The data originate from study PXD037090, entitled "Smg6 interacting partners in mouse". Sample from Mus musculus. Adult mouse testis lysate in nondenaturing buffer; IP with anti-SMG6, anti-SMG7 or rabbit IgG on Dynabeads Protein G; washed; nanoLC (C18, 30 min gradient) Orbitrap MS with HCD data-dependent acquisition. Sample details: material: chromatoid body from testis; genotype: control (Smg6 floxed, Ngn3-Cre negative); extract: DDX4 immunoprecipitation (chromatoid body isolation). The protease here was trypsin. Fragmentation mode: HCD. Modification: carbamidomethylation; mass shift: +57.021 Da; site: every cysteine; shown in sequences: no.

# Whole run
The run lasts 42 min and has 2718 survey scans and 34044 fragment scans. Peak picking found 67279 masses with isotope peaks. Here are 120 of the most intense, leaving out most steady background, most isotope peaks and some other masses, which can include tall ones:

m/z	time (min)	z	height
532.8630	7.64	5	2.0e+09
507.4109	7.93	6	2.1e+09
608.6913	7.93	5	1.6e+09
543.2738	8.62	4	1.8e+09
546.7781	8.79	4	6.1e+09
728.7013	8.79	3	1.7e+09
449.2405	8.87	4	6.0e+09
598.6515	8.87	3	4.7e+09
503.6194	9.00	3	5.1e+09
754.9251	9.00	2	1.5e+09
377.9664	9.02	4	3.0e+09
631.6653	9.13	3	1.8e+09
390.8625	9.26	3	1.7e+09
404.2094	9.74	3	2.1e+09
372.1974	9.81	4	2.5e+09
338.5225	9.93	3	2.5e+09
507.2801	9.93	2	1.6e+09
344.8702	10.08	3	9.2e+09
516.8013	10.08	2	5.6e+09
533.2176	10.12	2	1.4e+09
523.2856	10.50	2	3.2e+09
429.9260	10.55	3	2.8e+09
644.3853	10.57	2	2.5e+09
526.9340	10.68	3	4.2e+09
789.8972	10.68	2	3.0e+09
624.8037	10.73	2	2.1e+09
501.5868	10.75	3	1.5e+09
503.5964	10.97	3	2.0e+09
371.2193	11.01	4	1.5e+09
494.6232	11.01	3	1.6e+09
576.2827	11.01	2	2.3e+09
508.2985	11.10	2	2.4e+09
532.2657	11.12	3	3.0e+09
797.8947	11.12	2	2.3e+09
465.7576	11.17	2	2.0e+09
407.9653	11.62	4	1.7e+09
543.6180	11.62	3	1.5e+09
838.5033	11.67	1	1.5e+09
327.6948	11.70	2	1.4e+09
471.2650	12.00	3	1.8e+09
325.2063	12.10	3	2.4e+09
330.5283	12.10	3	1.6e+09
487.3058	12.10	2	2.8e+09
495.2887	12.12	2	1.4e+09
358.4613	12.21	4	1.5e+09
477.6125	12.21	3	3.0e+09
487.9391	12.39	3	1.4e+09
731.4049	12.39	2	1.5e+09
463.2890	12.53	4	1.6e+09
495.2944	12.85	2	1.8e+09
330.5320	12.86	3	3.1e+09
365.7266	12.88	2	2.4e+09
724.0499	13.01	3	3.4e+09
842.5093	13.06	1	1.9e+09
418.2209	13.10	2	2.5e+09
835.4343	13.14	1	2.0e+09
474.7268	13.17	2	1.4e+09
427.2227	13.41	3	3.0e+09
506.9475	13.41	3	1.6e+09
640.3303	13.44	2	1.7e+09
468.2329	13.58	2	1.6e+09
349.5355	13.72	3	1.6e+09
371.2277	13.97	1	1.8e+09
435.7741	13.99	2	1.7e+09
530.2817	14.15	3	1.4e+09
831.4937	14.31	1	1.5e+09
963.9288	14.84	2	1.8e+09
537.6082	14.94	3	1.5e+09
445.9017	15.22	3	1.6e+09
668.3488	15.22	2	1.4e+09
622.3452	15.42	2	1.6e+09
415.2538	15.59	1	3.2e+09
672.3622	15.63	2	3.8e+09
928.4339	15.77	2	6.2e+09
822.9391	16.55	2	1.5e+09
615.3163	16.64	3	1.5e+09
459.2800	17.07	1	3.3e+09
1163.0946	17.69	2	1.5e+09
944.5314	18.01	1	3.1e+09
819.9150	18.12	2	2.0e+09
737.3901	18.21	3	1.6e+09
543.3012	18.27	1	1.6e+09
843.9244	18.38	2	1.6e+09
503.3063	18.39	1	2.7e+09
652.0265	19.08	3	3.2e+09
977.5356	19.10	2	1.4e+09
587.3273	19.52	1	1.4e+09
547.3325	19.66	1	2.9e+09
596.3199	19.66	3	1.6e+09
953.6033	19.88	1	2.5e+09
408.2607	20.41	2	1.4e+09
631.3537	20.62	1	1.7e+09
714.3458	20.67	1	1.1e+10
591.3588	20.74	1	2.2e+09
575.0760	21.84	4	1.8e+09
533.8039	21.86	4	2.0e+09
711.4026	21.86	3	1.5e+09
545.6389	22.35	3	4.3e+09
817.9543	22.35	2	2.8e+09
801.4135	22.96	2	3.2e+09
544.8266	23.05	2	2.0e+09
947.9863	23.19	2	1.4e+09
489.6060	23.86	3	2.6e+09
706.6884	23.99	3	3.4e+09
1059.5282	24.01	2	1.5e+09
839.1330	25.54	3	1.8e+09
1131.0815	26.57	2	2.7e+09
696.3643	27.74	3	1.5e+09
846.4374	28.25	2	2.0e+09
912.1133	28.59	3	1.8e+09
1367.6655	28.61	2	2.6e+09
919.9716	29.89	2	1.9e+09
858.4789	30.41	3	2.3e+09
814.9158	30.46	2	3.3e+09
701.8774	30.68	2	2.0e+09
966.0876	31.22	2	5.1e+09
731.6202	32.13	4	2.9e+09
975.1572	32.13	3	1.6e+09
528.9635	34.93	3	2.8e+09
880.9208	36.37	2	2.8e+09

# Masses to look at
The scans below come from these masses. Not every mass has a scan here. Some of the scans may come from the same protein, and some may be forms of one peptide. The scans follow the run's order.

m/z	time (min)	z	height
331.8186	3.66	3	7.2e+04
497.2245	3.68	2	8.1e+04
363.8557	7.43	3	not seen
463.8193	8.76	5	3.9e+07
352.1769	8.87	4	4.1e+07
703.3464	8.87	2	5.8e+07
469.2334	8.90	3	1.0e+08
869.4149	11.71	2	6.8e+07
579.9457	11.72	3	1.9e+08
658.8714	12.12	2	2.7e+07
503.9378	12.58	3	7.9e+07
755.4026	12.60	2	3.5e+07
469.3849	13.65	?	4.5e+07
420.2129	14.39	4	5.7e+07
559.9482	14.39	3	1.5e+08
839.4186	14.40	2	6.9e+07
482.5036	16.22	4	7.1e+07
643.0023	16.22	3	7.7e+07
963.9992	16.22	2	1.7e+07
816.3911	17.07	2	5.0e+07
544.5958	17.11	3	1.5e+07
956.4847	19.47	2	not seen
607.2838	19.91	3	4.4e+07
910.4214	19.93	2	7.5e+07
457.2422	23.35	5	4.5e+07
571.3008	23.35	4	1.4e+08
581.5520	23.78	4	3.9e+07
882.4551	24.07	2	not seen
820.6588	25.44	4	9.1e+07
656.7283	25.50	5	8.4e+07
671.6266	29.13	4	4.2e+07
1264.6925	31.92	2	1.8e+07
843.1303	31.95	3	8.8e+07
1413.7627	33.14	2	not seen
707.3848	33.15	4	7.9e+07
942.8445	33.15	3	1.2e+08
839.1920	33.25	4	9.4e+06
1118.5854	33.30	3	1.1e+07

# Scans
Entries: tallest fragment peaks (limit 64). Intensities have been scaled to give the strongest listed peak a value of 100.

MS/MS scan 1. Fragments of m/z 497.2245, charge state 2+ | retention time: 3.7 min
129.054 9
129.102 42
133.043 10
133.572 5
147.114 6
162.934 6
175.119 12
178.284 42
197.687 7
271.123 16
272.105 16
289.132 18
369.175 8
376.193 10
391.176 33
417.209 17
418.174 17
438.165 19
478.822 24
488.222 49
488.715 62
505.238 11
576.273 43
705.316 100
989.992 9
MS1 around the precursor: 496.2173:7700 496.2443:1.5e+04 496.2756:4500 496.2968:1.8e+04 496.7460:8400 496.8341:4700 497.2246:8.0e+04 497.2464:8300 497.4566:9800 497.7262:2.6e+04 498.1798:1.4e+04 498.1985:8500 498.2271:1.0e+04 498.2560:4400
Interpretation: CKEAENSR - secure, 99%
Identified fragments:
* 133.043 = a1
* 175.119 = y1
* 271.123 = b2-H2O
* 272.105 = b2-NH3
* 289.132 = b2
* 376.193 = y3
* 417.209 = y7 2+
* 418.174 = b3
* 488.222 = parent-H2O 2+
* 488.715 = parent-NH3 2+
* 505.238 = y4
* 576.273 = y5
* 705.316 = y6

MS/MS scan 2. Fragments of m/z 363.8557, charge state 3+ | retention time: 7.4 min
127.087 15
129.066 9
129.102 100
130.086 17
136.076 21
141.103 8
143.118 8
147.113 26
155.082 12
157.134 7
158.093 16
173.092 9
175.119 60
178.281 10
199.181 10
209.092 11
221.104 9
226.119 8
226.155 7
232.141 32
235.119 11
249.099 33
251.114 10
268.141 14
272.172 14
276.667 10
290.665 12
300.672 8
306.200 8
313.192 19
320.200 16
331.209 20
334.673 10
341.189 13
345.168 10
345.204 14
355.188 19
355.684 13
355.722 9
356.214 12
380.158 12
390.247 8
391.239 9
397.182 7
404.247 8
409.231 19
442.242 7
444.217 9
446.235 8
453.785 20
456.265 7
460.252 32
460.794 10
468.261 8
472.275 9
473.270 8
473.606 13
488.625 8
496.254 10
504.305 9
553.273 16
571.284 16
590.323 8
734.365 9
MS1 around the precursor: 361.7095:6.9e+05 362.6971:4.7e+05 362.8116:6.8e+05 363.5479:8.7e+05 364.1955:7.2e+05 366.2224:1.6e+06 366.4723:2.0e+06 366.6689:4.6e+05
Interpretation: LAEADSEKAR - uncertain, 60%
Identified fragments:
* 157.134 = a2
* 158.093 = y1-NH3
* 175.119 = y1
* 444.217 = y8-H2O 2+
* 590.323 = y5

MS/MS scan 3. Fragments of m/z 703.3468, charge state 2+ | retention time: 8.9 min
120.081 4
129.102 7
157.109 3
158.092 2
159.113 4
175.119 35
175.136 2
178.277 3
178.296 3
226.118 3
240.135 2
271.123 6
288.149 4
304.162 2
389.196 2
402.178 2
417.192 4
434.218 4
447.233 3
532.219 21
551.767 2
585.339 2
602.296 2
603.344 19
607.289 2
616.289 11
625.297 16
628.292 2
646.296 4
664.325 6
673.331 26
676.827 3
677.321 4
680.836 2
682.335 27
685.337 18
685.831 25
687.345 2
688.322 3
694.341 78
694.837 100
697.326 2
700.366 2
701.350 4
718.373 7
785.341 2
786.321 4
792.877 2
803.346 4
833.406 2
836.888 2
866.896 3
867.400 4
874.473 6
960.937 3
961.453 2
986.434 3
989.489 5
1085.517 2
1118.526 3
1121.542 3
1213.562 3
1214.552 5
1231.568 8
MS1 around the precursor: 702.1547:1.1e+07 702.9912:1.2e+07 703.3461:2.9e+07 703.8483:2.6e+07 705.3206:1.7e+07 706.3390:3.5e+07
Interpretation: MREDRDSLVER - secure, 99%
Identified fragments:
* 157.109 = y1-H2O
* 158.092 = y1-NH3
* 175.119 = y1
* 271.123 = b2-NH3
* 288.149 = b2
* 304.162 = y2
* 389.196 = a3
* 402.178 = b6 2+
* 417.192 = b3
* 532.219 = b4
* 551.767 = b9 2+
* 585.339 = y5-H2O
* 603.344 = y5
* 607.289 = b10-H2O 2+
* 616.289 = b10 2+
* 688.322 = b5
* 694.341 = parent-H2O 2+
* 694.837 = parent-NH3 2+
* 700.366 = y6-H2O
* 701.350 = y6-NH3
* 718.373 = y6
* 785.341 = b6-H2O
* 786.321 = b6-NH3
* 803.346 = b6
* 874.473 = y7
* 986.434 = b8-NH3
* 989.489 = y8
* 1085.517 = b9-NH3
* 1213.562 = b10-H2O
* 1214.552 = b10-NH3
* 1231.568 = b10

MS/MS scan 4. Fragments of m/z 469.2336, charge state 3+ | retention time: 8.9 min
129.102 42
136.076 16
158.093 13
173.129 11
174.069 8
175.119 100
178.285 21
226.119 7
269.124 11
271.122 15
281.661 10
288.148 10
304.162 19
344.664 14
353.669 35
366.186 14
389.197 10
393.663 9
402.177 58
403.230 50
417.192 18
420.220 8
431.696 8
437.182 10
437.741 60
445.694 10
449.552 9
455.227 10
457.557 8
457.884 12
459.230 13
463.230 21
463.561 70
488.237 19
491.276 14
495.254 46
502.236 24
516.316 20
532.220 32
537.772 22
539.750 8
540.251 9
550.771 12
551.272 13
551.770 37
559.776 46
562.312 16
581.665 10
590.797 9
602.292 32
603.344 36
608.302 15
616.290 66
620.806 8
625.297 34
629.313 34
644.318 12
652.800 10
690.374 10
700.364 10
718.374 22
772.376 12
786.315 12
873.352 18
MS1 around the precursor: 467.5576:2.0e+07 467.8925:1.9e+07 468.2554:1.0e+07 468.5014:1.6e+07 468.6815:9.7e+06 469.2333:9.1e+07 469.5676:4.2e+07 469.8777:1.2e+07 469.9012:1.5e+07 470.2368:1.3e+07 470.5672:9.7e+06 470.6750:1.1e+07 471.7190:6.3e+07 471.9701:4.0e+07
Same neutral mass as scan 3, in a different charge state and at about the same time. Recurring here: that scan's b4, b6 2+, b9 2+, b10 2+, y1, y2, y5 and y6.
Interpretation: MREDRDSLVER - secure, 99%
Identified fragments:
* 158.093 = y1-NH3
* 175.119 = y1
* 271.122 = b2-NH3
* 288.148 = b2
* 304.162 = y2
* 344.664 = b5 2+
* 389.197 = a3
* 393.663 = b6-NH3 2+
* 402.177 = b6 2+
* 403.230 = y3
* 417.192 = b3
* 437.182 = b7-NH3 2+
* 437.741 = y7 2+
* 445.694 = b7 2+
* 463.230 = parent-H2O 3+
* 463.561 = parent-NH3 3+
* 495.254 = y8 2+
* 502.236 = b8 2+
* 516.316 = y4
* 532.220 = b4
* 550.771 = y9-H2O 2+
* 551.272 = y9-H2O 2+ iso1
* 551.770 = b9 2+
* 559.776 = y9 2+
* 603.344 = y5
* 616.290 = b10 2+
* 629.313 = y10-NH3 2+
* 700.364 = y6-H2O
* 718.374 = y6
* 786.315 = b6-NH3
* 873.352 = b7-NH3

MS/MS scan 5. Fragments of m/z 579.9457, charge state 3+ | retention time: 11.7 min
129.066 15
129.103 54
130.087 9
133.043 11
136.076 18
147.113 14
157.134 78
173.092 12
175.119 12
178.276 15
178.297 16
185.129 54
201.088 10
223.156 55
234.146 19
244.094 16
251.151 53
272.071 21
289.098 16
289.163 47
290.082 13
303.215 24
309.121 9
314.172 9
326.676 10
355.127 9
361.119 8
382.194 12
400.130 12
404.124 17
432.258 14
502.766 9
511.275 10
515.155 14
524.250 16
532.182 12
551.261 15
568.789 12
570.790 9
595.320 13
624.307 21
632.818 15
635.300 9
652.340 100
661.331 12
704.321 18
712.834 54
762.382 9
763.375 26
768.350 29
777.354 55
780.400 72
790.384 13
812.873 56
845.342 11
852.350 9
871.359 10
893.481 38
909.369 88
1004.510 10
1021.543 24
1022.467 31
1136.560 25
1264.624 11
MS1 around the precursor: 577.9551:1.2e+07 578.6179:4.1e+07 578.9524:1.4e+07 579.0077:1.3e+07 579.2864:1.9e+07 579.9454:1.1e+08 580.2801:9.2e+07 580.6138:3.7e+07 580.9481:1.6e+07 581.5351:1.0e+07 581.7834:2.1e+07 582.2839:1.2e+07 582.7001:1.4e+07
Interpretation: LAECQDQLQGYERK - secure, 99%
Identified fragments:
* 129.103 = y1-H2O
* 130.087 = y1-NH3
* 133.043 = imm C(cam)
* 136.076 = imm Y
* 147.113 = y1
* 157.134 = a2
* 173.092 = AE-CO internal
* 185.129 = b2
* 201.088 = AE internal
* 244.094 = QD internal
* 272.071 = EC-H2O internal
* 289.098 = CQ internal
* 289.163 = y4-H2O 2+
* 290.082 = EC internal
* 303.215 = y2
* 314.172 = b3
* 326.676 = y5 2+
* 361.119 = AEC internal
* 382.194 = y6-NH3 2+
* 404.124 = CQD internal
* 432.258 = y3
* 502.766 = y8-NH3 2+
* 511.275 = y8 2+
* 532.182 = CQDQ internal
* 568.789 = y9 2+
* 595.320 = y4
* 624.307 = y10-NH3 2+
* 632.818 = y10 2+
* 652.340 = y5
* 704.321 = y11-NH3 2+
* 712.834 = y11 2+
* 762.382 = y6-H2O
* 763.375 = y6-NH3
* 768.350 = y12-H2O 2+
* 777.354 = y12 2+
* 780.400 = y6
* 812.873 = y13 2+
* 845.342 = b7
* 893.481 = y7
* 1004.510 = y8-NH3
* 1021.543 = y8
* 1136.560 = y9
* 1264.624 = y10

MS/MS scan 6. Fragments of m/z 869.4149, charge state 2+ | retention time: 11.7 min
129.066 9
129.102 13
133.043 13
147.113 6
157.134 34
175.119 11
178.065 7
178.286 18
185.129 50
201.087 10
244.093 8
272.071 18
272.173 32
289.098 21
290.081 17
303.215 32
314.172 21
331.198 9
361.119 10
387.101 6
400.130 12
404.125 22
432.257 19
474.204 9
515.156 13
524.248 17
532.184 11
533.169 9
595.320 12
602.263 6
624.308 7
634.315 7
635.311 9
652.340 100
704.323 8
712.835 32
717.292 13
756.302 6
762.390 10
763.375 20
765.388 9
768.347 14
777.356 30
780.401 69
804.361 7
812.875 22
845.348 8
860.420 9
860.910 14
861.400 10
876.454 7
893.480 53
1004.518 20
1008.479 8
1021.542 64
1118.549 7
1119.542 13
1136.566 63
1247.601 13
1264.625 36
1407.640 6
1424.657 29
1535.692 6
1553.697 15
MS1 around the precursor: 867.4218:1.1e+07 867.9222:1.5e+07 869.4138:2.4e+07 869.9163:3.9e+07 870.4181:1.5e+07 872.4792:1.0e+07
The same neutral mass as scan 5, in a different charge state and at about the same time. The peaks in common include that scan's y6, y7, y8, y9, y10, y11 2+, y12 2+ and y13 2+.
Interpretation: LAECQDQLQGYERK - secure, 99%
Identified fragments:
* 129.102 = y1-H2O
* 133.043 = imm C(cam)
* 147.113 = y1
* 157.134 = a2
* 185.129 = b2
* 201.087 = AE internal
* 244.093 = QD internal
* 272.071 = EC-H2O internal
* 289.098 = CQ internal
* 290.081 = EC internal
* 303.215 = y2
* 314.172 = b3
* 361.119 = AEC internal
* 404.125 = CQD internal
* 432.257 = y3
* 474.204 = b4
* 532.184 = CQDQ internal
* 533.169 = ECQD internal
* 595.320 = y4
* 602.263 = b5
* 624.308 = y10-NH3 2+
* 635.311 = y5-NH3
* 652.340 = y5
* 704.323 = y11-NH3 2+
* 712.835 = y11 2+
* 717.292 = b6
* 762.390 = y6-H2O
* 763.375 = y6-NH3
* 768.347 = y12-H2O 2+
* 777.356 = y12 2+
* 780.401 = y6
* 804.361 = y13-NH3 2+
* 812.875 = y13 2+
* 845.348 = b7
* 860.420 = parent-H2O 2+
* 860.910 = parent-NH3 2+
* 876.454 = y7-NH3
* 893.480 = y7
* 1004.518 = y8-NH3
* 1021.542 = y8
* 1118.549 = y9-H2O
* 1119.542 = y9-NH3
* 1136.566 = y9
* 1247.601 = y10-NH3
* 1264.625 = y10
* 1407.640 = y11-NH3
* 1424.657 = y11
* 1535.692 = y12-H2O
* 1553.697 = y12

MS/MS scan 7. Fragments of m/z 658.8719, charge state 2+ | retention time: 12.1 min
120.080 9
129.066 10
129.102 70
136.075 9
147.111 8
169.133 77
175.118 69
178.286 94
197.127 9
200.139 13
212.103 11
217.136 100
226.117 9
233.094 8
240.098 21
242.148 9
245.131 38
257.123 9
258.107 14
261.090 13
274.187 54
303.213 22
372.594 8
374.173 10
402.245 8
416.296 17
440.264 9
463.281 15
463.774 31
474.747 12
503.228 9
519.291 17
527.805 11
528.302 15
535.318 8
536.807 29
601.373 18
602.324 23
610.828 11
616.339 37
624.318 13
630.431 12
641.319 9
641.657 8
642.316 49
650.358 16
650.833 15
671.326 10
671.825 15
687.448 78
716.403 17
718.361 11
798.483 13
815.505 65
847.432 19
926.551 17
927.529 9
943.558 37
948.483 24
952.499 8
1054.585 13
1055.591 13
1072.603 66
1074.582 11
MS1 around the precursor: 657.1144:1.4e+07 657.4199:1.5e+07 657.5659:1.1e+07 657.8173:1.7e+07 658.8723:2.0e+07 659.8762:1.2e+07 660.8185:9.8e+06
Interpretation: LMEQQGTLLKR - secure, 99%
Identified fragments:
* 175.118 = y1
* 217.136 = a2
* 233.094 = ME-CO internal
* 240.098 = EQ-H2O internal
* 245.131 = b2
* 257.123 = QQ internal
* 258.107 = EQ internal
* 261.090 = ME internal
* 303.213 = y2
* 374.173 = b3
* 416.296 = y3
* 463.281 = y8-H2O 2+
* 463.774 = y8-NH3 2+
* 527.805 = y9-H2O 2+
* 528.302 = y9-H2O 2+ iso1
* 536.807 = y9 2+
* 602.324 = y10 2+
* 630.431 = y5
* 650.358 = parent-NH3 2+
* 687.448 = y6
* 798.483 = y7-NH3
* 815.505 = y7
* 943.558 = y8
* 1072.603 = y9

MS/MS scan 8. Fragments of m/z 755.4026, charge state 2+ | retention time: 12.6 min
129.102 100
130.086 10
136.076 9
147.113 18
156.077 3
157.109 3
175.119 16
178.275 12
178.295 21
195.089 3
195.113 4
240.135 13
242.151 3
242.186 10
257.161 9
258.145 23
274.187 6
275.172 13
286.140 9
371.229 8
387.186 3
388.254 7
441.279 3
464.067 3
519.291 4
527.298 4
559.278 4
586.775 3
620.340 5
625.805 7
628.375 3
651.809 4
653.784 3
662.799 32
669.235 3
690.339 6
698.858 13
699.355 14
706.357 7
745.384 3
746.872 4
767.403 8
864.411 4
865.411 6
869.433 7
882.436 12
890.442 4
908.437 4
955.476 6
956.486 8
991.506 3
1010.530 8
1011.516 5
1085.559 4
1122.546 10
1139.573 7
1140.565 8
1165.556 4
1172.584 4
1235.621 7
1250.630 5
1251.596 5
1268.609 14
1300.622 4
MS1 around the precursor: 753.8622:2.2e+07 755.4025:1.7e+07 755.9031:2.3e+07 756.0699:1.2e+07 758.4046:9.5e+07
Interpretation: IKEEKDFTMLQK - secure, 99%
Identified fragments:
* 129.102 = y1-H2O
* 130.086 = y1-NH3
* 147.113 = y1
* 242.186 = b2
* 257.161 = y2-H2O
* 258.145 = y2-NH3
* 275.172 = y2
* 371.229 = b3
* 387.186 = KEE internal
* 388.254 = y3
* 519.291 = y4
* 620.340 = y5
* 625.805 = y10-H2O 2+
* 628.375 = b5
* 690.339 = y11-NH3 2+
* 698.858 = y11 2+
* 699.355 = y11 2+ iso1
* 767.403 = y6
* 864.411 = y7-H2O
* 865.411 = y7-NH3
* 882.436 = y7
* 991.506 = b8
* 1010.530 = y8
* 1122.546 = b9
* 1139.573 = y9
* 1235.621 = b10
* 1251.596 = y10-NH3
* 1268.609 = y10

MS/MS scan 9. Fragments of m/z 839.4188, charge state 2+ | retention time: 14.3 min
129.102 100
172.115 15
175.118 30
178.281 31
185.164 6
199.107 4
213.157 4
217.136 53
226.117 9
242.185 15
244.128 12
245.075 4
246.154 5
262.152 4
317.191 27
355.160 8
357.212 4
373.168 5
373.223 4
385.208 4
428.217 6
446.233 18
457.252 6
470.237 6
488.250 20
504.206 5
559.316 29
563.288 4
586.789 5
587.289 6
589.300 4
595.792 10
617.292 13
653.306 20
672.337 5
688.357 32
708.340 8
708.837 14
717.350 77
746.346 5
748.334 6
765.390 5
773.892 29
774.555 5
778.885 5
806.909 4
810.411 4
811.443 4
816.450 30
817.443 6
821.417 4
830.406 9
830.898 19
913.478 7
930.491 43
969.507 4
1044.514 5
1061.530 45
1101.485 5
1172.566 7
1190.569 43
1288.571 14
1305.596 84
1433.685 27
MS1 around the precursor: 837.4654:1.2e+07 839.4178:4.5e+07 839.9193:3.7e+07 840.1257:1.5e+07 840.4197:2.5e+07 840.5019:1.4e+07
Interpretation: MLKDEMNKEIEAAR - secure, 99%
Identified fragments:
* 175.118 = y1
* 217.136 = a2
* 242.185 = LK internal
* 244.128 = KD internal
* 245.075 = DE internal
* 246.154 = y2
* 317.191 = y3
* 355.160 = KDE-H2O internal
* 357.212 = LKD internal
* 373.168 = KDE internal
* 373.223 = b3
* 385.208 = IEAA internal
* 428.217 = y4-H2O
* 446.233 = y4
* 470.237 = b4-H2O
* 488.250 = b4
* 504.206 = KDEM internal
* 559.316 = y5
* 586.789 = y10-H2O 2+
* 587.289 = y10-H2O 2+ iso1
* 589.300 = a5
* 595.792 = y10 2+
* 617.292 = b5
* 653.306 = y11 2+
* 688.357 = y6
* 708.340 = y12-H2O 2+
* 708.837 = y12-NH3 2+
* 717.350 = y12 2+
* 748.334 = b6
* 765.390 = y13-NH3 2+
* 773.892 = y13 2+
* 816.450 = y7
* 830.406 = parent-H2O 2+
* 830.898 = parent-NH3 2+
* 913.478 = y8-NH3
* 930.491 = y8
* 1044.514 = y9-NH3
* 1061.530 = y9
* 1101.485 = b9-H2O
* 1172.566 = y10-H2O
* 1190.569 = y10
* 1288.571 = y11-NH3
* 1305.596 = y11
* 1433.685 = y12

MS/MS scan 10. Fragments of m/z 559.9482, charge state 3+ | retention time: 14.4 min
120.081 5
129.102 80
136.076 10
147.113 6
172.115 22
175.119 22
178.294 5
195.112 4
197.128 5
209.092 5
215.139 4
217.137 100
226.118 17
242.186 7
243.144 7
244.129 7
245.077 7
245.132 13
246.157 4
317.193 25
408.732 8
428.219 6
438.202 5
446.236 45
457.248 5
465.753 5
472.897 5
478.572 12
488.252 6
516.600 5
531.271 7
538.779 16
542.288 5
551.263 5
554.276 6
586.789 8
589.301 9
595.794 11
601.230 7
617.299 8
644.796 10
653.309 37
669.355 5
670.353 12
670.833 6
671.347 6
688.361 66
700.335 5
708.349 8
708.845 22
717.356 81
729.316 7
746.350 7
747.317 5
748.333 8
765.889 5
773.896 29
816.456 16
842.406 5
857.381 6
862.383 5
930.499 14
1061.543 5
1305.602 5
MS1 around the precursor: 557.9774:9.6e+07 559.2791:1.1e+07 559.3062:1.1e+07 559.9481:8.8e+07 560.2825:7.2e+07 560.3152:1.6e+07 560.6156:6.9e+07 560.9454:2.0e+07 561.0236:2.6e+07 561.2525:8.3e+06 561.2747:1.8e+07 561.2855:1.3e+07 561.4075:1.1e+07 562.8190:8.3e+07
Same neutral mass as scan 9, in a different charge state and at about the same time. The peaks in common include scan 9's y7, y8, y9, y10 2+, y11, y11 2+, y12 2+ and y13 2+.
Interpretation: MLKDEMNKEIEAAR - secure, 99%
Identified fragments:
* 175.119 = y1
* 217.137 = a2
* 242.186 = LK internal
* 243.144 = NK internal
* 244.129 = KD internal
* 245.077 = DE internal
* 245.132 = b2
* 246.157 = y2
* 317.193 = y3
* 408.732 = y7 2+
* 446.236 = y4
* 465.753 = y8 2+
* 478.572 = y12 3+
* 488.252 = b4
* 531.271 = y9 2+
* 542.288 = y5-NH3
* 551.263 = b9-H2O 2+
* 554.276 = parent-NH3 3+
* 586.789 = y10-H2O 2+
* 589.301 = a5
* 595.794 = y10 2+
* 617.299 = b5
* 644.796 = y11-NH3 2+
* 653.309 = y11 2+
* 670.353 = y6-H2O
* 688.361 = y6
* 708.349 = y12-H2O 2+
* 708.845 = y12-NH3 2+
* 717.356 = y12 2+
* 748.333 = b6
* 773.896 = y13 2+
* 816.456 = y7
* 862.383 = b7
* 930.499 = y8
* 1061.543 = y9
* 1305.602 = y11

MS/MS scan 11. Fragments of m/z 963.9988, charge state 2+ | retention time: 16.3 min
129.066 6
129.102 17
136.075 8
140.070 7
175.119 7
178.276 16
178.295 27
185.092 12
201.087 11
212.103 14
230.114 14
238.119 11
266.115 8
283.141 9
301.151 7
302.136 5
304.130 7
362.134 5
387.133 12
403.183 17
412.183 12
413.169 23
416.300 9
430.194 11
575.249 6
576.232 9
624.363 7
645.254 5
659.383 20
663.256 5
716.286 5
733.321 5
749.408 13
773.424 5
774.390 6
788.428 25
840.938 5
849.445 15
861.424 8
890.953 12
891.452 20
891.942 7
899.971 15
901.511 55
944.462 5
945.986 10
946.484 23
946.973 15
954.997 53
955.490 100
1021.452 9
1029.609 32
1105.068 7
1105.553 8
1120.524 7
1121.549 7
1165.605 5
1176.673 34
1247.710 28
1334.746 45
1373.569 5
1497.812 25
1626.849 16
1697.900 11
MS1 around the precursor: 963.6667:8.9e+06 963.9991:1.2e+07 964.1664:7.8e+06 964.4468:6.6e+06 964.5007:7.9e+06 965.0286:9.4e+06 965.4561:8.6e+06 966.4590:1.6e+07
Interpretation: QTAEYSAFKLENERLK - secure, 99%
Identified fragments:
* 129.102 = y1-H2O
* 136.075 = imm Y
* 201.087 = AE internal
* 212.103 = b2-H2O
* 230.114 = b2
* 283.141 = b3-H2O
* 301.151 = b3
* 302.136 = TAE internal
* 412.183 = b4-H2O
* 413.169 = b4-NH3
* 416.300 = y3
* 430.194 = b4
* 575.249 = b5-H2O
* 576.232 = b5-NH3
* 624.363 = y10 2+
* 659.383 = y5
* 663.256 = b6-NH3
* 733.321 = b7-H2O
* 749.408 = y12 2+
* 788.428 = y6
* 840.938 = y14-NH3 2+
* 849.445 = y14 2+
* 890.953 = b15 2+
* 891.452 = y15-NH3 2+
* 899.971 = y15 2+
* 901.511 = y7
* 954.997 = parent-H2O 2+
* 955.490 = parent-NH3 2+
* 1029.609 = y8
* 1176.673 = y9
* 1247.710 = y10
* 1334.746 = y11
* 1497.812 = y12
* 1626.849 = y13
* 1697.900 = y14
Likely interfering peptide: CPECCVVCSPGSFNPR (2+), giving y1 175.119, b3 387.133, y7 774.390, y8 861.424, y9 1021.452, y10 1120.524

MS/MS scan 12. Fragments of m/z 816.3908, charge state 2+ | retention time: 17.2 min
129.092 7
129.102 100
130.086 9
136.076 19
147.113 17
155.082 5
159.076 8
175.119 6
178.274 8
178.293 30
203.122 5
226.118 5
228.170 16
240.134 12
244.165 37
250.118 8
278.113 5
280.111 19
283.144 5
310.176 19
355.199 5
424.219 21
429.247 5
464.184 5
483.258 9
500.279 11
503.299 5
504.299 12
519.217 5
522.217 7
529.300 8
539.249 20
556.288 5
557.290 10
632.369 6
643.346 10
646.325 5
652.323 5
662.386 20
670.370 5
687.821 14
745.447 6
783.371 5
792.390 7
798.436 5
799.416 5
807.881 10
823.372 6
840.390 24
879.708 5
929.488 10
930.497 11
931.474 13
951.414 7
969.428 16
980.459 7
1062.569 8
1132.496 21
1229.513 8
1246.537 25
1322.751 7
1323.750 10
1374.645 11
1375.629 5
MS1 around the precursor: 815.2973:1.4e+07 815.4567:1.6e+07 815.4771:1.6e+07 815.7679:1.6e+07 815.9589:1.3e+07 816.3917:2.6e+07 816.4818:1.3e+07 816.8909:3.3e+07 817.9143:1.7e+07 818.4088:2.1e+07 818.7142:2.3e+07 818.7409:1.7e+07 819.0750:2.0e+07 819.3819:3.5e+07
Interpretation: ASVKNYEGMIDNYK - secure, 99%
Identified fragments:
* 129.102 = y1-H2O
* 130.086 = y1-NH3
* 136.076 = imm Y
* 147.113 = y1
* 159.076 = b2
* 228.170 = VK internal
* 240.134 = b3-H2O
* 250.118 = NY-CO internal
* 278.113 = NY internal
* 310.176 = y2
* 424.219 = y3
* 429.247 = SVKN internal
* 483.258 = b5-NH3
* 500.279 = b5
* 522.217 = y4-NH3
* 539.249 = y4
* 646.325 = b6-NH3
* 652.323 = y5
* 687.821 = y11 2+
* 783.371 = y6
* 792.390 = b7
* 807.881 = parent-NH3 2+
* 823.372 = y7-NH3
* 840.390 = y7
* 951.414 = y8-H2O
* 969.428 = y8
* 980.459 = b9
* 1132.496 = y9
* 1229.513 = y10-NH3
* 1246.537 = y10
* 1374.645 = y11

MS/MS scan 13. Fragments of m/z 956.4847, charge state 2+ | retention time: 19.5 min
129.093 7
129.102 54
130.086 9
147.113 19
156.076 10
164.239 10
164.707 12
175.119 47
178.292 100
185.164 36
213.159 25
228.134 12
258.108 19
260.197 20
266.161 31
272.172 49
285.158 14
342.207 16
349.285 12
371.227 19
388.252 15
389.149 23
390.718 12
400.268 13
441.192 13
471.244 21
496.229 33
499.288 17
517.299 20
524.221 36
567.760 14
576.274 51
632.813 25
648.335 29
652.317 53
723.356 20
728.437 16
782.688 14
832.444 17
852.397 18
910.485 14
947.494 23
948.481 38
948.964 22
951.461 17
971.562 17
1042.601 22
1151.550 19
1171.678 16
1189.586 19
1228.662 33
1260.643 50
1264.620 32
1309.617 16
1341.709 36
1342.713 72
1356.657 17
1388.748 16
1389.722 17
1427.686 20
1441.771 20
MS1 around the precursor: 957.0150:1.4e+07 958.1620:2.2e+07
Interpretation: SGNQHKAEVEAIMEQLK - secure, 99%
Identified fragments:
* 129.102 = y1-H2O
* 130.086 = y1-NH3
* 147.113 = y1
* 260.197 = y2
* 371.227 = y3-NH3
* 388.252 = y3
* 389.149 = MEQ internal
* 496.229 = a5
* 499.288 = y4-H2O
* 517.299 = y4
* 524.221 = b5
* 567.760 = b11-NH3 2+
* 576.274 = b11 2+
* 632.813 = b12 2+
* 648.335 = y5
* 652.317 = b6
* 723.356 = b7
* 832.444 = y7
* 852.397 = b8
* 947.494 = parent-H2O 2+
* 951.461 = b9
* 1151.550 = b11
* 1260.643 = y11
* 1264.620 = b12
* 1388.748 = y12

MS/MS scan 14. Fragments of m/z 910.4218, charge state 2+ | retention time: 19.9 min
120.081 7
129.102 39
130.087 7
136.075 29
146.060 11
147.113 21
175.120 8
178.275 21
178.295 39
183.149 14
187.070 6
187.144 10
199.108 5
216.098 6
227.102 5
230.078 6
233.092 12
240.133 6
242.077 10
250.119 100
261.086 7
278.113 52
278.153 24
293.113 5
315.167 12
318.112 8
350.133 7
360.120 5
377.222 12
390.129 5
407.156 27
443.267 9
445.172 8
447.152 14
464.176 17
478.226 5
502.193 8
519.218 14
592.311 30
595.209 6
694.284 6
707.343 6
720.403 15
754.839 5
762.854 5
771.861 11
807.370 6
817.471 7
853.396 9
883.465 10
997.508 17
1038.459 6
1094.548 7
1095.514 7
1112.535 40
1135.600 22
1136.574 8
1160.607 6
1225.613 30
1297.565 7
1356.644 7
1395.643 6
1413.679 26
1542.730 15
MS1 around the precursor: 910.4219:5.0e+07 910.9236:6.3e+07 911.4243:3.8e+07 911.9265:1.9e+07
Interpretation: NYEGMIDNYKSQVMK - secure, 99%
Identified fragments:
* 129.102 = y1-H2O
* 130.087 = y1-NH3
* 136.075 = imm Y
* 147.113 = y1
* 187.070 = EG internal
* 216.098 = SQ internal
* 230.078 = DN internal
* 250.119 = a2
* 261.086 = b2-NH3
* 278.113 = b2
* 278.153 = y2
* 293.113 = YE internal
* 315.167 = SQV internal
* 318.112 = EGM internal
* 350.133 = YEG internal
* 377.222 = y3
* 390.129 = b3-NH3
* 407.156 = b3
* 447.152 = b4-NH3
* 464.176 = b4
* 592.311 = y5
* 595.209 = b5
* 707.343 = y12 2+
* 720.403 = y6
* 853.396 = y14 2+
* 883.465 = y7
* 997.508 = y8
* 1095.514 = y9-NH3
* 1112.535 = y9
* 1225.613 = y10
* 1297.565 = b11-H2O
* 1356.644 = y11
* 1413.679 = y12
* 1542.730 = y13

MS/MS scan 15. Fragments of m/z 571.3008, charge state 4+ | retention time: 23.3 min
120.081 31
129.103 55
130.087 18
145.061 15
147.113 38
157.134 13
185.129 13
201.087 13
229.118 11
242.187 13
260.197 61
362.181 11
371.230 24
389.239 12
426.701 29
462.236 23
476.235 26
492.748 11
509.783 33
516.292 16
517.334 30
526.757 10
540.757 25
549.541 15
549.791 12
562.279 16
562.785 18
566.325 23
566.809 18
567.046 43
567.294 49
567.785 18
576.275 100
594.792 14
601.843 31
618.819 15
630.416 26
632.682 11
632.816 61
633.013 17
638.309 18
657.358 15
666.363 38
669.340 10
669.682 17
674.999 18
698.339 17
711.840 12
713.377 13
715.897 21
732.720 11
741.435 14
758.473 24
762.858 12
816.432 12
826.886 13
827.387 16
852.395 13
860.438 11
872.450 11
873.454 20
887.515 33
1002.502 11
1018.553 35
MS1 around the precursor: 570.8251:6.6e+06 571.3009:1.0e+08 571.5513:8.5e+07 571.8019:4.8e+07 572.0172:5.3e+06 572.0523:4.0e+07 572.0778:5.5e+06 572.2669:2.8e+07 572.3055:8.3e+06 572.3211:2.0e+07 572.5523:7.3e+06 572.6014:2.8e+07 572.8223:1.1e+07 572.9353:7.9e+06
Compared with scan 13, this peptide measures about 370.22 Da heavier. Shared peaks include that scan's b8, b11 2+, b12 2+, y1 and y2. Moved by the same mass: scan 13's y3 to 758.473 (y6 here), y4 to 887.515 (y7 here), y5 to 1018.553 (y8 here).
Interpretation: SGNQHKAEVEAIMEQLKELK - secure, 99%
Identified fragments:
* 129.103 = y1-H2O
* 130.087 = y1-NH3
* 145.061 = b2
* 147.113 = y1
* 157.134 = AI-CO internal
* 185.129 = AI internal
* 201.087 = AE internal
* 229.118 = EV internal
* 242.187 = y2-H2O
* 260.197 = y2
* 362.181 = b7 2+
* 371.230 = y3-H2O
* 389.239 = y3
* 426.701 = b8 2+
* 476.235 = b9 2+
* 509.783 = y8 2+
* 517.334 = y4
* 540.757 = b10 2+
* 549.541 = y19 4+
* 549.791 = y19 4+ iso1
* 566.325 = y9 2+
* 567.046 = parent-NH3 4+
* 567.294 = parent-NH3 4+ iso1
* 576.275 = b11 2+
* 601.843 = y10 2+
* 630.416 = y5
* 632.682 = y16 3+
* 632.816 = b12 2+
* 633.013 = y16 3+ iso1
* 657.358 = y11-H2O 2+
* 666.363 = y11 2+
* 674.999 = b18 3+
* 698.339 = b13 2+
* 713.377 = y18 3+
* 715.897 = y12 2+
* 758.473 = y6
* 762.858 = b14 2+
* 826.886 = b15 2+
* 827.387 = b15 2+ iso1
* 852.395 = b8
* 887.515 = y7
* 1018.553 = y8

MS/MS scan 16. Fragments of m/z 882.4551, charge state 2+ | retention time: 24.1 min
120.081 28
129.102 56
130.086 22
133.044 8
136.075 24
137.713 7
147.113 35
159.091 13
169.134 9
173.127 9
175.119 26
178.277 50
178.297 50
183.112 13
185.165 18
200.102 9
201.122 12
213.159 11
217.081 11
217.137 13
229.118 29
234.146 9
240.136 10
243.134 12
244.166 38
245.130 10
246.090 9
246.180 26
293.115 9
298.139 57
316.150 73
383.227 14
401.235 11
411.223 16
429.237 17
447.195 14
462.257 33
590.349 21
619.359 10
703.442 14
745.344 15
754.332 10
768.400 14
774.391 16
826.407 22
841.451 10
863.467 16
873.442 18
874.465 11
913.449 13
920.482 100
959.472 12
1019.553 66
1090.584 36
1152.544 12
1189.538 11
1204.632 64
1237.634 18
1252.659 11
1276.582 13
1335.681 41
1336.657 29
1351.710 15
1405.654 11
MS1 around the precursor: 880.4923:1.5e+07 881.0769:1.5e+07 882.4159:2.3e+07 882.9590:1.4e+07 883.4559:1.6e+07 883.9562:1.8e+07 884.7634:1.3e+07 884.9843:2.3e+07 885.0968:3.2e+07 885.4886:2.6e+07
Interpretation: IDSLMNAVGCLKSEVK - secure, 99%
Identified fragments:
* 129.102 = y1-H2O
* 130.086 = y1-NH3
* 133.044 = imm C(cam)
* 147.113 = y1
* 201.122 = a2
* 217.081 = SE internal
* 217.137 = LM-CO internal
* 229.118 = b2
* 245.130 = LM internal
* 246.090 = MN internal
* 246.180 = y2
* 298.139 = b3-H2O
* 316.150 = b3
* 411.223 = b4-H2O
* 429.237 = b4
* 462.257 = y4
* 590.349 = y5
* 703.442 = y6
* 745.344 = b7
* 768.400 = y14 2+
* 826.407 = b8-H2O
* 863.467 = y7
* 873.442 = parent-H2O 2+
* 920.482 = y8
* 1019.553 = y9
* 1090.584 = y10
* 1204.632 = y11
* 1335.681 = y12

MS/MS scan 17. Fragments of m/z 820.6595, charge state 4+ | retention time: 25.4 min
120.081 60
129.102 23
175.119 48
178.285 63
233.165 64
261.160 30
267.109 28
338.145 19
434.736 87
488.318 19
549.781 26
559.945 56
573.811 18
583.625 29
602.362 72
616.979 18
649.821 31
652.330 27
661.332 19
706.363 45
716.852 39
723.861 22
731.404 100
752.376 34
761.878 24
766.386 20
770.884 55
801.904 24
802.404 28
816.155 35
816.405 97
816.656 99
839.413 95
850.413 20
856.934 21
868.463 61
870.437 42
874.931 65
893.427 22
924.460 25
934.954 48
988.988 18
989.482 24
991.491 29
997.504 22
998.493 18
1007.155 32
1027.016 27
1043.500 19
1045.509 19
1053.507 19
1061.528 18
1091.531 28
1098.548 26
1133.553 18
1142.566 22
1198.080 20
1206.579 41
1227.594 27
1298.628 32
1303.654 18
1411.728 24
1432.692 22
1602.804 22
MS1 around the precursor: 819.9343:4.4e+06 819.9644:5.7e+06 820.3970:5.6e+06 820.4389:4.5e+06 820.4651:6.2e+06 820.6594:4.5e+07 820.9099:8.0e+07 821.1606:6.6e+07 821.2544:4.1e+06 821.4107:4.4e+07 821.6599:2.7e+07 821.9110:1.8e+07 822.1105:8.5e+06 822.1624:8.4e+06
Interpretation: FLEERKEELEEVAHELAETEHENTVLR - secure, 99%
Identified fragments:
* 120.081 = imm F
* 175.119 = y1
* 233.165 = a2
* 261.160 = b2
* 267.109 = HE internal
* 338.145 = AHE internal
* 434.736 = y7 2+
* 488.318 = y4
* 549.781 = y9 2+
* 559.945 = y14 3+
* 583.625 = y15 3+
* 602.362 = y5
* 649.821 = y11 2+
* 652.330 = b10 2+
* 661.332 = b16 3+
* 706.363 = y12 2+
* 716.852 = b11 2+
* 731.404 = y6
* 761.878 = y13-H2O 2+
* 766.386 = b12 2+
* 770.884 = y13 2+
* 801.904 = b13 2+
* 802.404 = b13 2+ iso1
* 816.155 = parent-H2O 4+
* 816.405 = parent-NH3 4+
* 816.656 = parent-NH3 4+ iso1
* 839.413 = y14 2+
* 850.413 = b21 3+
* 868.463 = y7
* 870.437 = b14 2+
* 874.931 = y15 2+
* 893.427 = b22 3+
* 924.460 = y16 2+
* 934.954 = b15 2+
* 988.988 = y17 2+
* 989.482 = y17 2+ iso1
* 991.491 = b16 2+
* 997.504 = y8
* 1007.155 = y25 3+
* 1027.016 = b17 2+
* 1053.507 = y18 2+
* 1061.528 = b8
* 1091.531 = b18 2+
* 1098.548 = y9
* 1133.553 = b19-NH3 2+
* 1198.080 = b20-NH3 2+
* 1206.579 = b20 2+
* 1227.594 = y10
* 1298.628 = y11
* 1303.654 = b10
* 1411.728 = y12
* 1432.692 = b11
* 1602.804 = b13

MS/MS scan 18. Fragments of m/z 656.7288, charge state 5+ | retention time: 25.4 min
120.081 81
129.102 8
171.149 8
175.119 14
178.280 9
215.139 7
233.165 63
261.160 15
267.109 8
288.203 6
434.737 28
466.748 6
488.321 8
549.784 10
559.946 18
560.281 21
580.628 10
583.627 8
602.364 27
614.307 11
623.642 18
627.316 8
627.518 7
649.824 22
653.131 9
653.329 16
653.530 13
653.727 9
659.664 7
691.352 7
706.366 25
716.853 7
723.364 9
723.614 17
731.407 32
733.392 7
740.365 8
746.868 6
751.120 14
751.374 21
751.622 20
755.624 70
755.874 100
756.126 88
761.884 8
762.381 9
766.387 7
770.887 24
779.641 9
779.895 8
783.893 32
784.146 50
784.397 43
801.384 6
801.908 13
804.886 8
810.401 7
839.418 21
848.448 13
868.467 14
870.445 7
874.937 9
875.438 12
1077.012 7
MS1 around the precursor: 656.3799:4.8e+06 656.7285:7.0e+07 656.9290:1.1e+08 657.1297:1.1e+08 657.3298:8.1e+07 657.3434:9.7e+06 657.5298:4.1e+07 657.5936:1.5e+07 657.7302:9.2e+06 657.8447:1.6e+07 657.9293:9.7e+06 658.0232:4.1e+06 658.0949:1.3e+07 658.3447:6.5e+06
Same neutral mass as scan 17, at another charge and at about the same time. The peaks in common include that scan's y9 2+, y11 2+, y12 2+, y13 2+, y14 2+, y14 3+, y15 2+ and y15 3+.
Interpretation: FLEERKEELEEVAHELAETEHENTVLR - secure, 99%
Identified fragments:
* 120.081 = imm F
* 175.119 = y1
* 233.165 = a2
* 261.160 = b2
* 267.109 = HE internal
* 288.203 = y2
* 434.737 = y7 2+
* 466.748 = b7 2+
* 488.321 = y4
* 549.784 = y9 2+
* 559.946 = y14 3+
* 560.281 = y14 3+ iso1
* 580.628 = b14 3+
* 583.627 = y15 3+
* 602.364 = y5
* 614.307 = y10 2+
* 623.642 = b15 3+
* 627.316 = y26 5+
* 627.518 = y26 5+ iso1
* 649.824 = y11 2+
* 653.131 = parent-H2O 5+
* 653.329 = parent-NH3 5+
* 653.530 = parent-NH3 5+ iso1
* 653.727 = parent-NH3 5+ iso2
* 659.664 = y17 3+
* 706.366 = y12 2+
* 716.853 = b11 2+
* 731.407 = y6
* 761.884 = y13-H2O 2+
* 762.381 = y13-NH3 2+
* 766.387 = b12 2+
* 770.887 = y13 2+
* 801.908 = b13 2+
* 839.418 = y14 2+
* 868.467 = y7
* 870.445 = b14 2+
* 874.937 = y15 2+
* 875.438 = y15 2+ iso1

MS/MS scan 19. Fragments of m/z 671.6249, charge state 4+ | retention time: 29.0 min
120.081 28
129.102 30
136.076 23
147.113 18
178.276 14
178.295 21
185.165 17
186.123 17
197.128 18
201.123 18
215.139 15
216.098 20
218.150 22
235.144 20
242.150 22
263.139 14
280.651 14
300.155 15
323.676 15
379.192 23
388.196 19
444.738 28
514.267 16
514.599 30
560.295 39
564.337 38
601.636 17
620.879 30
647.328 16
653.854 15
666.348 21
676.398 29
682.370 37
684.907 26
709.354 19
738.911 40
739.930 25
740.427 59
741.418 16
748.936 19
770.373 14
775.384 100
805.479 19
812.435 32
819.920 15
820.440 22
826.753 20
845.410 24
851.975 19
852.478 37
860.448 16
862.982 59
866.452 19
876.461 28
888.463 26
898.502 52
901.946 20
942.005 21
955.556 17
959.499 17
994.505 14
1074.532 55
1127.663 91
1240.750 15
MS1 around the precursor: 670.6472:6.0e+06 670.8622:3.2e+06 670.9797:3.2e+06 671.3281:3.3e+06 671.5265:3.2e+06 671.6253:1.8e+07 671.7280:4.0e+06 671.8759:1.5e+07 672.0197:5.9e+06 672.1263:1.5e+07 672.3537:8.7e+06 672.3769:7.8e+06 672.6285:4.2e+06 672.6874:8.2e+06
Interpretation: RQFQSQLADLQQLPDILKITEAK - secure, 99%
Identified fragments:
* 120.081 = imm F
* 129.102 = y1-H2O
* 147.113 = y1
* 197.128 = IT-H2O internal
* 201.123 = y2-NH3
* 215.139 = IT internal
* 216.098 = QS internal
* 218.150 = y2
* 242.150 = QL internal
* 280.651 = b4 2+
* 300.155 = LAD internal
* 379.192 = b6-H2O 2+
* 388.196 = b6 2+
* 444.738 = b7 2+
* 560.295 = b4
* 564.337 = y10 2+
* 620.879 = y11 2+
* 647.328 = b5
* 676.398 = y12-NH3 2+
* 684.907 = y12 2+
* 739.930 = y13-H2O 2+
* 740.427 = y13-NH3 2+
* 748.936 = y13 2+
* 775.384 = b6
* 805.479 = y14 2+
* 888.463 = b7
* 959.499 = b8
* 1074.532 = b9
* 1127.663 = y10
* 1240.750 = y11

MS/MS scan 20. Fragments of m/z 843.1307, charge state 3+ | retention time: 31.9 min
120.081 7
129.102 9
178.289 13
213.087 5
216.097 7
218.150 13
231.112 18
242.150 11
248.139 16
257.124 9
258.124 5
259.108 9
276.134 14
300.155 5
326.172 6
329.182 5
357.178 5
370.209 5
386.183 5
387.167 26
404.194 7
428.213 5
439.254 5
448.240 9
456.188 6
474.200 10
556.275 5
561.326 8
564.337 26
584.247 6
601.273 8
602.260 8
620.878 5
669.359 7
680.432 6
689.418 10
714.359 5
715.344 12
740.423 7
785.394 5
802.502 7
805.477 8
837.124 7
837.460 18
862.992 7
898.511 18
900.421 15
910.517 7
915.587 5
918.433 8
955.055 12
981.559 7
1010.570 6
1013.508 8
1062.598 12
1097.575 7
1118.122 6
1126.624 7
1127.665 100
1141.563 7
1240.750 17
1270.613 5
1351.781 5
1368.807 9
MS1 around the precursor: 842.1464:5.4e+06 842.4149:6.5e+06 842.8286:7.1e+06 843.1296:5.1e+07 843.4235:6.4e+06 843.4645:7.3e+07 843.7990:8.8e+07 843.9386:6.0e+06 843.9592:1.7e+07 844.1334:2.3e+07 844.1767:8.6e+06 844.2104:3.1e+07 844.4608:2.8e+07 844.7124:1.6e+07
Against scan 19, this peptide measures about 156.10 Da lighter. Recurring here: that scan's y2, y10, y10 2+, y11, y11 2+ and y14 2+. Shifted by that mass: scan 19's b4 to 404.194 (b3 here), b9 to 918.433 (b8 here).
Interpretation: QFQSQLADLQQLPDILKITEAK - secure, 99%
Identified fragments:
* 120.081 = imm F
* 129.102 = y1-H2O
* 213.087 = PD internal
* 216.097 = QS internal
* 218.150 = y2
* 242.150 = QL internal
* 248.139 = a2
* 257.124 = QQ internal
* 258.124 = b2-H2O
* 259.108 = b2-NH3
* 276.134 = b2
* 300.155 = LAD internal
* 326.172 = LPD internal
* 329.182 = y3-H2O
* 357.178 = DLQ internal
* 370.209 = LQQ internal
* 386.183 = b3-H2O
* 387.167 = b3-NH3
* 404.194 = b3
* 428.213 = QLAD internal
* 439.254 = LPDI internal
* 448.240 = y4
* 474.200 = b4-NH3
* 561.326 = y5
* 564.337 = y10 2+
* 601.273 = b5-H2O
* 602.260 = b5-NH3
* 620.878 = y11 2+
* 680.432 = PDILKI internal
* 689.418 = y6
* 714.359 = b6-H2O
* 715.344 = b6-NH3
* 740.423 = y13-NH3 2+
* 785.394 = b7-H2O
* 802.502 = y7
* 805.477 = y14 2+
* 837.124 = parent-H2O 3+
* 837.460 = parent-NH3 3+
* 862.992 = y15 2+
* 898.511 = y16 2+
* 900.421 = b8-H2O
* 915.587 = y8
* 918.433 = b8
* 955.055 = y17 2+
* 1010.570 = y18-NH3 2+
* 1013.508 = b9-H2O
* 1062.598 = y19 2+
* 1118.122 = y20-NH3 2+
* 1126.624 = y20 2+
* 1127.665 = y10
* 1141.563 = b10-H2O
* 1240.750 = y11
* 1270.613 = b11-NH3
* 1351.781 = y12-NH3
* 1368.807 = y12

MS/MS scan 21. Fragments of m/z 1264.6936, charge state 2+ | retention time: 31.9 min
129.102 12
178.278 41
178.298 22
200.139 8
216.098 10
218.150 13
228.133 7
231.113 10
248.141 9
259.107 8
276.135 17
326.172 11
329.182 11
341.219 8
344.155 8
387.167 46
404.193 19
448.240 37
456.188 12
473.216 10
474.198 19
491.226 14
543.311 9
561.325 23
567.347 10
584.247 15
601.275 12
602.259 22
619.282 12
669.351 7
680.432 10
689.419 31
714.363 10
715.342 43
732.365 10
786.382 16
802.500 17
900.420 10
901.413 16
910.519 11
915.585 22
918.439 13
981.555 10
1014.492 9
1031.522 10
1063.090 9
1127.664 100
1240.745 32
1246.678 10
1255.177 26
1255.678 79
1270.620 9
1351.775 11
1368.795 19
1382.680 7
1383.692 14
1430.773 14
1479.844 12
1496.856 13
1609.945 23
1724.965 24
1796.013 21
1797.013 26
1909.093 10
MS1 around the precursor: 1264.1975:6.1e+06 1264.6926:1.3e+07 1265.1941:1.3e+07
Interpretation: QFQSQLADLQQLPDILKITEAK picked at isotope +1 - secure, 99%
Identified fragments:
* 129.102 = y1-H2O
* 200.139 = y2-H2O
* 216.098 = QS internal
* 218.150 = y2
* 248.141 = a2
* 259.107 = b2-NH3
* 276.135 = b2
* 326.172 = LPD internal
* 329.182 = y3-H2O
* 344.155 = QSQ internal
* 387.167 = b3-NH3
* 404.193 = b3
* 448.240 = y4
* 473.216 = b4-H2O
* 474.198 = b4-NH3
* 491.226 = b4
* 543.311 = y5-H2O
* 561.325 = y5
* 567.347 = PDILK internal
* 601.275 = b5-H2O
* 602.259 = b5-NH3
* 619.282 = b5
* 680.432 = PDILKI internal
* 689.419 = y6
* 714.363 = b6-H2O
* 715.342 = b6-NH3
* 732.365 = b6
* 786.382 = b7-NH3
* 802.500 = y7
* 900.420 = b8-H2O
* 901.413 = b8-NH3
* 915.585 = y8
* 918.439 = b8
* 1014.492 = b9-NH3
* 1031.522 = b9
* 1127.664 = y10
* 1240.745 = y11
* 1255.177 = parent-H2O 2+
* 1255.678 = parent-NH3 2+
* 1270.620 = b11-NH3
* 1351.775 = y12-NH3
* 1368.795 = y12
* 1383.692 = b12-NH3
* 1479.844 = y13-NH3
* 1496.856 = y13
* 1609.945 = y14
* 1724.965 = y15
* 1796.013 = y16
* 1797.013 = y16 iso1
* 1909.093 = y17

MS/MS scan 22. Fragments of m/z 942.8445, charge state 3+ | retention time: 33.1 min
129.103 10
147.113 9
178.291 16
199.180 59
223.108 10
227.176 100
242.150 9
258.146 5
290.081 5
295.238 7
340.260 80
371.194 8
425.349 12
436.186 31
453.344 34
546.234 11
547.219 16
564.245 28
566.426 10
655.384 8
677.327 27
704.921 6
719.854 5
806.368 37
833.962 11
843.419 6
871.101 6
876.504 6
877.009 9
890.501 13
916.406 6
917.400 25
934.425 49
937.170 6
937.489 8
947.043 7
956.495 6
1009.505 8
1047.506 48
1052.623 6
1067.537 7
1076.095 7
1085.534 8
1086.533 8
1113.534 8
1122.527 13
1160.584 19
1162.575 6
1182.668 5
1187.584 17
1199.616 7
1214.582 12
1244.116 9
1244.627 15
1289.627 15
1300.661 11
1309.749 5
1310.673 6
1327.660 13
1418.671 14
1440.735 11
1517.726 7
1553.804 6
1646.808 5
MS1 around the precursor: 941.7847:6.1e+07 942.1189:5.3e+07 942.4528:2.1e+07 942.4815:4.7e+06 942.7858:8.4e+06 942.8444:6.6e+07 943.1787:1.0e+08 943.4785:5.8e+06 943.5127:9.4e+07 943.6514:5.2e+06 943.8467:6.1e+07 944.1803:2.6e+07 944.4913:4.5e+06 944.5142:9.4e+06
Interpretation: LLLLLQDKDKEVEELLQEIQCEK - secure, 99%
Identified fragments:
* 129.103 = y1-H2O
* 147.113 = y1
* 199.180 = a2
* 227.176 = b2
* 242.150 = LQ internal
* 258.146 = y2-H2O
* 290.081 = CE internal
* 340.260 = b3
* 425.349 = a4
* 436.186 = y3
* 453.344 = b4
* 546.234 = y4-H2O
* 547.219 = y4-NH3
* 564.245 = y4
* 566.426 = b5
* 655.384 = b11 2+
* 677.327 = y5
* 704.921 = b12 2+
* 806.368 = y6
* 833.962 = b14 2+
* 890.501 = b15 2+
* 916.406 = y7-H2O
* 917.400 = y7-NH3
* 934.425 = y7
* 937.170 = parent-NH3 3+
* 947.043 = b16 2+
* 1009.505 = y16 2+
* 1047.506 = y8
* 1052.623 = b9
* 1122.527 = y18-NH3 2+
* 1160.584 = y9
* 1187.584 = y19 2+
* 1244.116 = y20 2+
* 1244.627 = y20 2+ iso1
* 1289.627 = y10
* 1300.661 = y21 2+
* 1309.749 = b11
* 1418.671 = y11
* 1517.726 = y12
* 1646.808 = y13

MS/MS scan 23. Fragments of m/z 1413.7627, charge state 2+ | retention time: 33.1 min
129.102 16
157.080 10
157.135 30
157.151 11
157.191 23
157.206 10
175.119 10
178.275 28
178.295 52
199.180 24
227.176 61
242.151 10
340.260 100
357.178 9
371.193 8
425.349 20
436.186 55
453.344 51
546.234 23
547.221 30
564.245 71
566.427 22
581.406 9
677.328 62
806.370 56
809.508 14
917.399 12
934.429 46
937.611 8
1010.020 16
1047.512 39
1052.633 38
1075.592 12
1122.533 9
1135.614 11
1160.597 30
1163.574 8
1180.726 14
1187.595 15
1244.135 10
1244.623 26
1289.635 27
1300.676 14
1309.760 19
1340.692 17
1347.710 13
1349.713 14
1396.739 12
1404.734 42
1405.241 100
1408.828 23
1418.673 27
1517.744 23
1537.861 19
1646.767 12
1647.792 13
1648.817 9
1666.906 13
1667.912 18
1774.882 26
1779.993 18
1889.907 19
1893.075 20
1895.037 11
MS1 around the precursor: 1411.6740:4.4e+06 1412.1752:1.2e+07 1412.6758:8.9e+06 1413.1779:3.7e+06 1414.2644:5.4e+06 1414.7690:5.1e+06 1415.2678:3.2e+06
Same neutral mass as scan 22, in a different charge state and at about the same time. Recurring here: that scan's y8, y9, y10, y11, y12, y19 2+, y20 2+ and y21 2+.
Interpretation: LLLLLQDKDKEVEELLQEIQCEK - secure, 99%
Identified fragments:
* 129.102 = y1-H2O
* 199.180 = a2
* 227.176 = b2
* 242.151 = LQ internal
* 340.260 = b3
* 357.178 = LQD internal
* 371.193 = LQE internal
* 425.349 = a4
* 436.186 = y3
* 453.344 = b4
* 546.234 = y4-H2O
* 547.221 = y4-NH3
* 564.245 = y4
* 566.427 = b5
* 677.328 = y5
* 806.370 = y6
* 809.508 = b7
* 917.399 = y7-NH3
* 934.429 = y7
* 937.611 = b8
* 1047.512 = y8
* 1052.633 = b9
* 1075.592 = b18 2+
* 1122.533 = y18-NH3 2+
* 1160.597 = y9
* 1180.726 = b10
* 1187.595 = y19 2+
* 1244.135 = y20 2+
* 1289.635 = y10
* 1300.676 = y21 2+
* 1309.760 = b11
* 1340.692 = b22 2+
* 1404.734 = parent-H2O 2+
* 1405.241 = parent-NH3 2+
* 1408.828 = b12
* 1418.673 = y11
* 1517.744 = y12
* 1537.861 = b13
* 1646.767 = y13
* 1666.906 = b14
* 1667.912 = b14 iso1
* 1774.882 = y14
* 1779.993 = b15
* 1889.907 = y15
* 1893.075 = b16

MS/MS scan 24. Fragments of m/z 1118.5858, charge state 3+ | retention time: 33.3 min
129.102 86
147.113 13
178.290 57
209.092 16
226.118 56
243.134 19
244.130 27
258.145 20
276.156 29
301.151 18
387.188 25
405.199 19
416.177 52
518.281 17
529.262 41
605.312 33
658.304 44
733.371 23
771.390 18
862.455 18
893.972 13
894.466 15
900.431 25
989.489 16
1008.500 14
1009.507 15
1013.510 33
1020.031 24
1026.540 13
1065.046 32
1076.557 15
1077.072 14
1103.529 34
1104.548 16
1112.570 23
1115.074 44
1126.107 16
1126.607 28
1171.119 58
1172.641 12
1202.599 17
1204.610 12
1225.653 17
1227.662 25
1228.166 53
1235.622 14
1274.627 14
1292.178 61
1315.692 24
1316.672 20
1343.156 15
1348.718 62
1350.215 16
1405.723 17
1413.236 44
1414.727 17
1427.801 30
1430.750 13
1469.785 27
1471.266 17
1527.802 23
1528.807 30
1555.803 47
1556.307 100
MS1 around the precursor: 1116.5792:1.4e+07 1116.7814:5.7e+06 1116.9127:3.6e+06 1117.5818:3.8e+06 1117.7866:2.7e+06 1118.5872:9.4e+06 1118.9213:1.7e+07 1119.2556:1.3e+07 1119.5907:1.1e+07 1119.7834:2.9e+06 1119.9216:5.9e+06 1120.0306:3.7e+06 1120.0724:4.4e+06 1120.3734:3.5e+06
Interpretation: DKGDLELEIIVLNDRVTDLVNQQQSLEEK - secure, 99%
Identified fragments:
* 129.102 = y1-H2O
* 147.113 = y1
* 226.118 = b2-H2O
* 243.134 = LE internal
* 244.130 = b2
* 258.145 = y2-H2O
* 276.156 = y2
* 301.151 = b3
* 387.188 = y3-H2O
* 405.199 = y3
* 416.177 = b4
* 518.281 = y4
* 529.262 = b5
* 605.312 = y5
* 658.304 = b6
* 733.371 = y6
* 771.390 = b7
* 862.455 = b15 2+
* 893.972 = y15 2+
* 894.466 = y15 2+ iso1
* 900.431 = b8
* 989.489 = y8
* 1008.500 = y17 2+
* 1013.510 = b9
* 1020.031 = b18 2+
* 1065.046 = y18 2+
* 1103.529 = y9
* 1112.570 = parent-H2O 3+
* 1126.107 = b20 2+
* 1126.607 = b10
* 1171.119 = y20 2+
* 1202.599 = y10
* 1225.653 = b11
* 1227.662 = y21 2+
* 1228.166 = y21 2+ iso1
* 1292.178 = y22 2+
* 1315.692 = y11
* 1348.718 = y23 2+
* 1413.236 = y24 2+
* 1469.785 = y25 2+
* 1555.803 = y27 2+
* 1556.307 = y27 2+ iso1

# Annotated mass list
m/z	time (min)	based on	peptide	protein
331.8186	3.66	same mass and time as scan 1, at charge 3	CKEAENSR	Odf2
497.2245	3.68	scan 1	CKEAENSR	Odf2
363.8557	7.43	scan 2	LAEADSEKAR (uncertain)	Odf2, if the peptide is right
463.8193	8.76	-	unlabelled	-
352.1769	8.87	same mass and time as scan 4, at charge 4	MREDRDSLVER	Odf2
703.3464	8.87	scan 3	MREDRDSLVER	Odf2
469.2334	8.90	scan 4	MREDRDSLVER	Odf2
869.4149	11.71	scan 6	LAECQDQLQGYERK	Odf2
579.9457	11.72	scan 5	LAECQDQLQGYERK	Odf2
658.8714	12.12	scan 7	LMEQQGTLLKR	Odf2
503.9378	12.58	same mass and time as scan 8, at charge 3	IKEEKDFTMLQK	Odf2
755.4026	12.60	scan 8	IKEEKDFTMLQK	Odf2
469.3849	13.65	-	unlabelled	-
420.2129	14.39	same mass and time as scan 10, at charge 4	MLKDEMNKEIEAAR	Odf2
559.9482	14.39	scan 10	MLKDEMNKEIEAAR	Odf2
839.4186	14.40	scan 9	MLKDEMNKEIEAAR	Odf2
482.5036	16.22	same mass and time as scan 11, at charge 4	QTAEYSAFKLENERLK	Odf2
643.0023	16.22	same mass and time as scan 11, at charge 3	QTAEYSAFKLENERLK	Odf2
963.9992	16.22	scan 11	QTAEYSAFKLENERLK	Odf2
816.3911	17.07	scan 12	ASVKNYEGMIDNYK	Odf2
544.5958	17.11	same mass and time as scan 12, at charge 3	ASVKNYEGMIDNYK	Odf2
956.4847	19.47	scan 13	SGNQHKAEVEAIMEQLK	Odf2
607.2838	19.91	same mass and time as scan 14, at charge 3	NYEGMIDNYKSQVMK	Odf2
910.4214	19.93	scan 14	NYEGMIDNYKSQVMK	Odf2
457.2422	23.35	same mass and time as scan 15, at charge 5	SGNQHKAEVEAIMEQLKELK	Odf2
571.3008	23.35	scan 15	SGNQHKAEVEAIMEQLKELK	Odf2
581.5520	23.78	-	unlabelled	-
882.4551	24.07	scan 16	IDSLMNAVGCLKSEVK	Odf2
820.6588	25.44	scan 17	FLEERKEELEEVAHELAETEHENTVLR	Odf2
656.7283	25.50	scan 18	FLEERKEELEEVAHELAETEHENTVLR	Odf2
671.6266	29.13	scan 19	RQFQSQLADLQQLPDILKITEAK	Odf2
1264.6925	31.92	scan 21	QFQSQLADLQQLPDILKITEAK picked at isotope +1	Odf2
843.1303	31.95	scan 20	QFQSQLADLQQLPDILKITEAK	Odf2
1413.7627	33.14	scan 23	LLLLLQDKDKEVEELLQEIQCEK	Odf2
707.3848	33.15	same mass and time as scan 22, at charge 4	LLLLLQDKDKEVEELLQEIQCEK	Odf2
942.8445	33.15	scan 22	LLLLLQDKDKEVEELLQEIQCEK	Odf2
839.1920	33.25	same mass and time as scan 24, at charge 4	DKGDLELEIIVLNDRVTDLVNQQQSLEEK	Odf2
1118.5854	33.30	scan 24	DKGDLELEIIVLNDRVTDLVNQQQSLEEK	Odf2

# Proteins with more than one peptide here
- Scans 1, 3, 4, 5, 6, 7, 8, 9, 10, 11, 12, 13, 14, 15, 16, 17, 18, 19, 20, 21, 22, 23 and 24: 17 peptides of Outer dense fiber protein 2 (Odf2, A3KGV1). These scans cover residues 127-142, 154-180, 186-197, 286-296, 307-329, 355-362, 373-392, 454-493, 497-512, 534-552 and 573-623 of its 830 residues. Scan 2 may belong here too.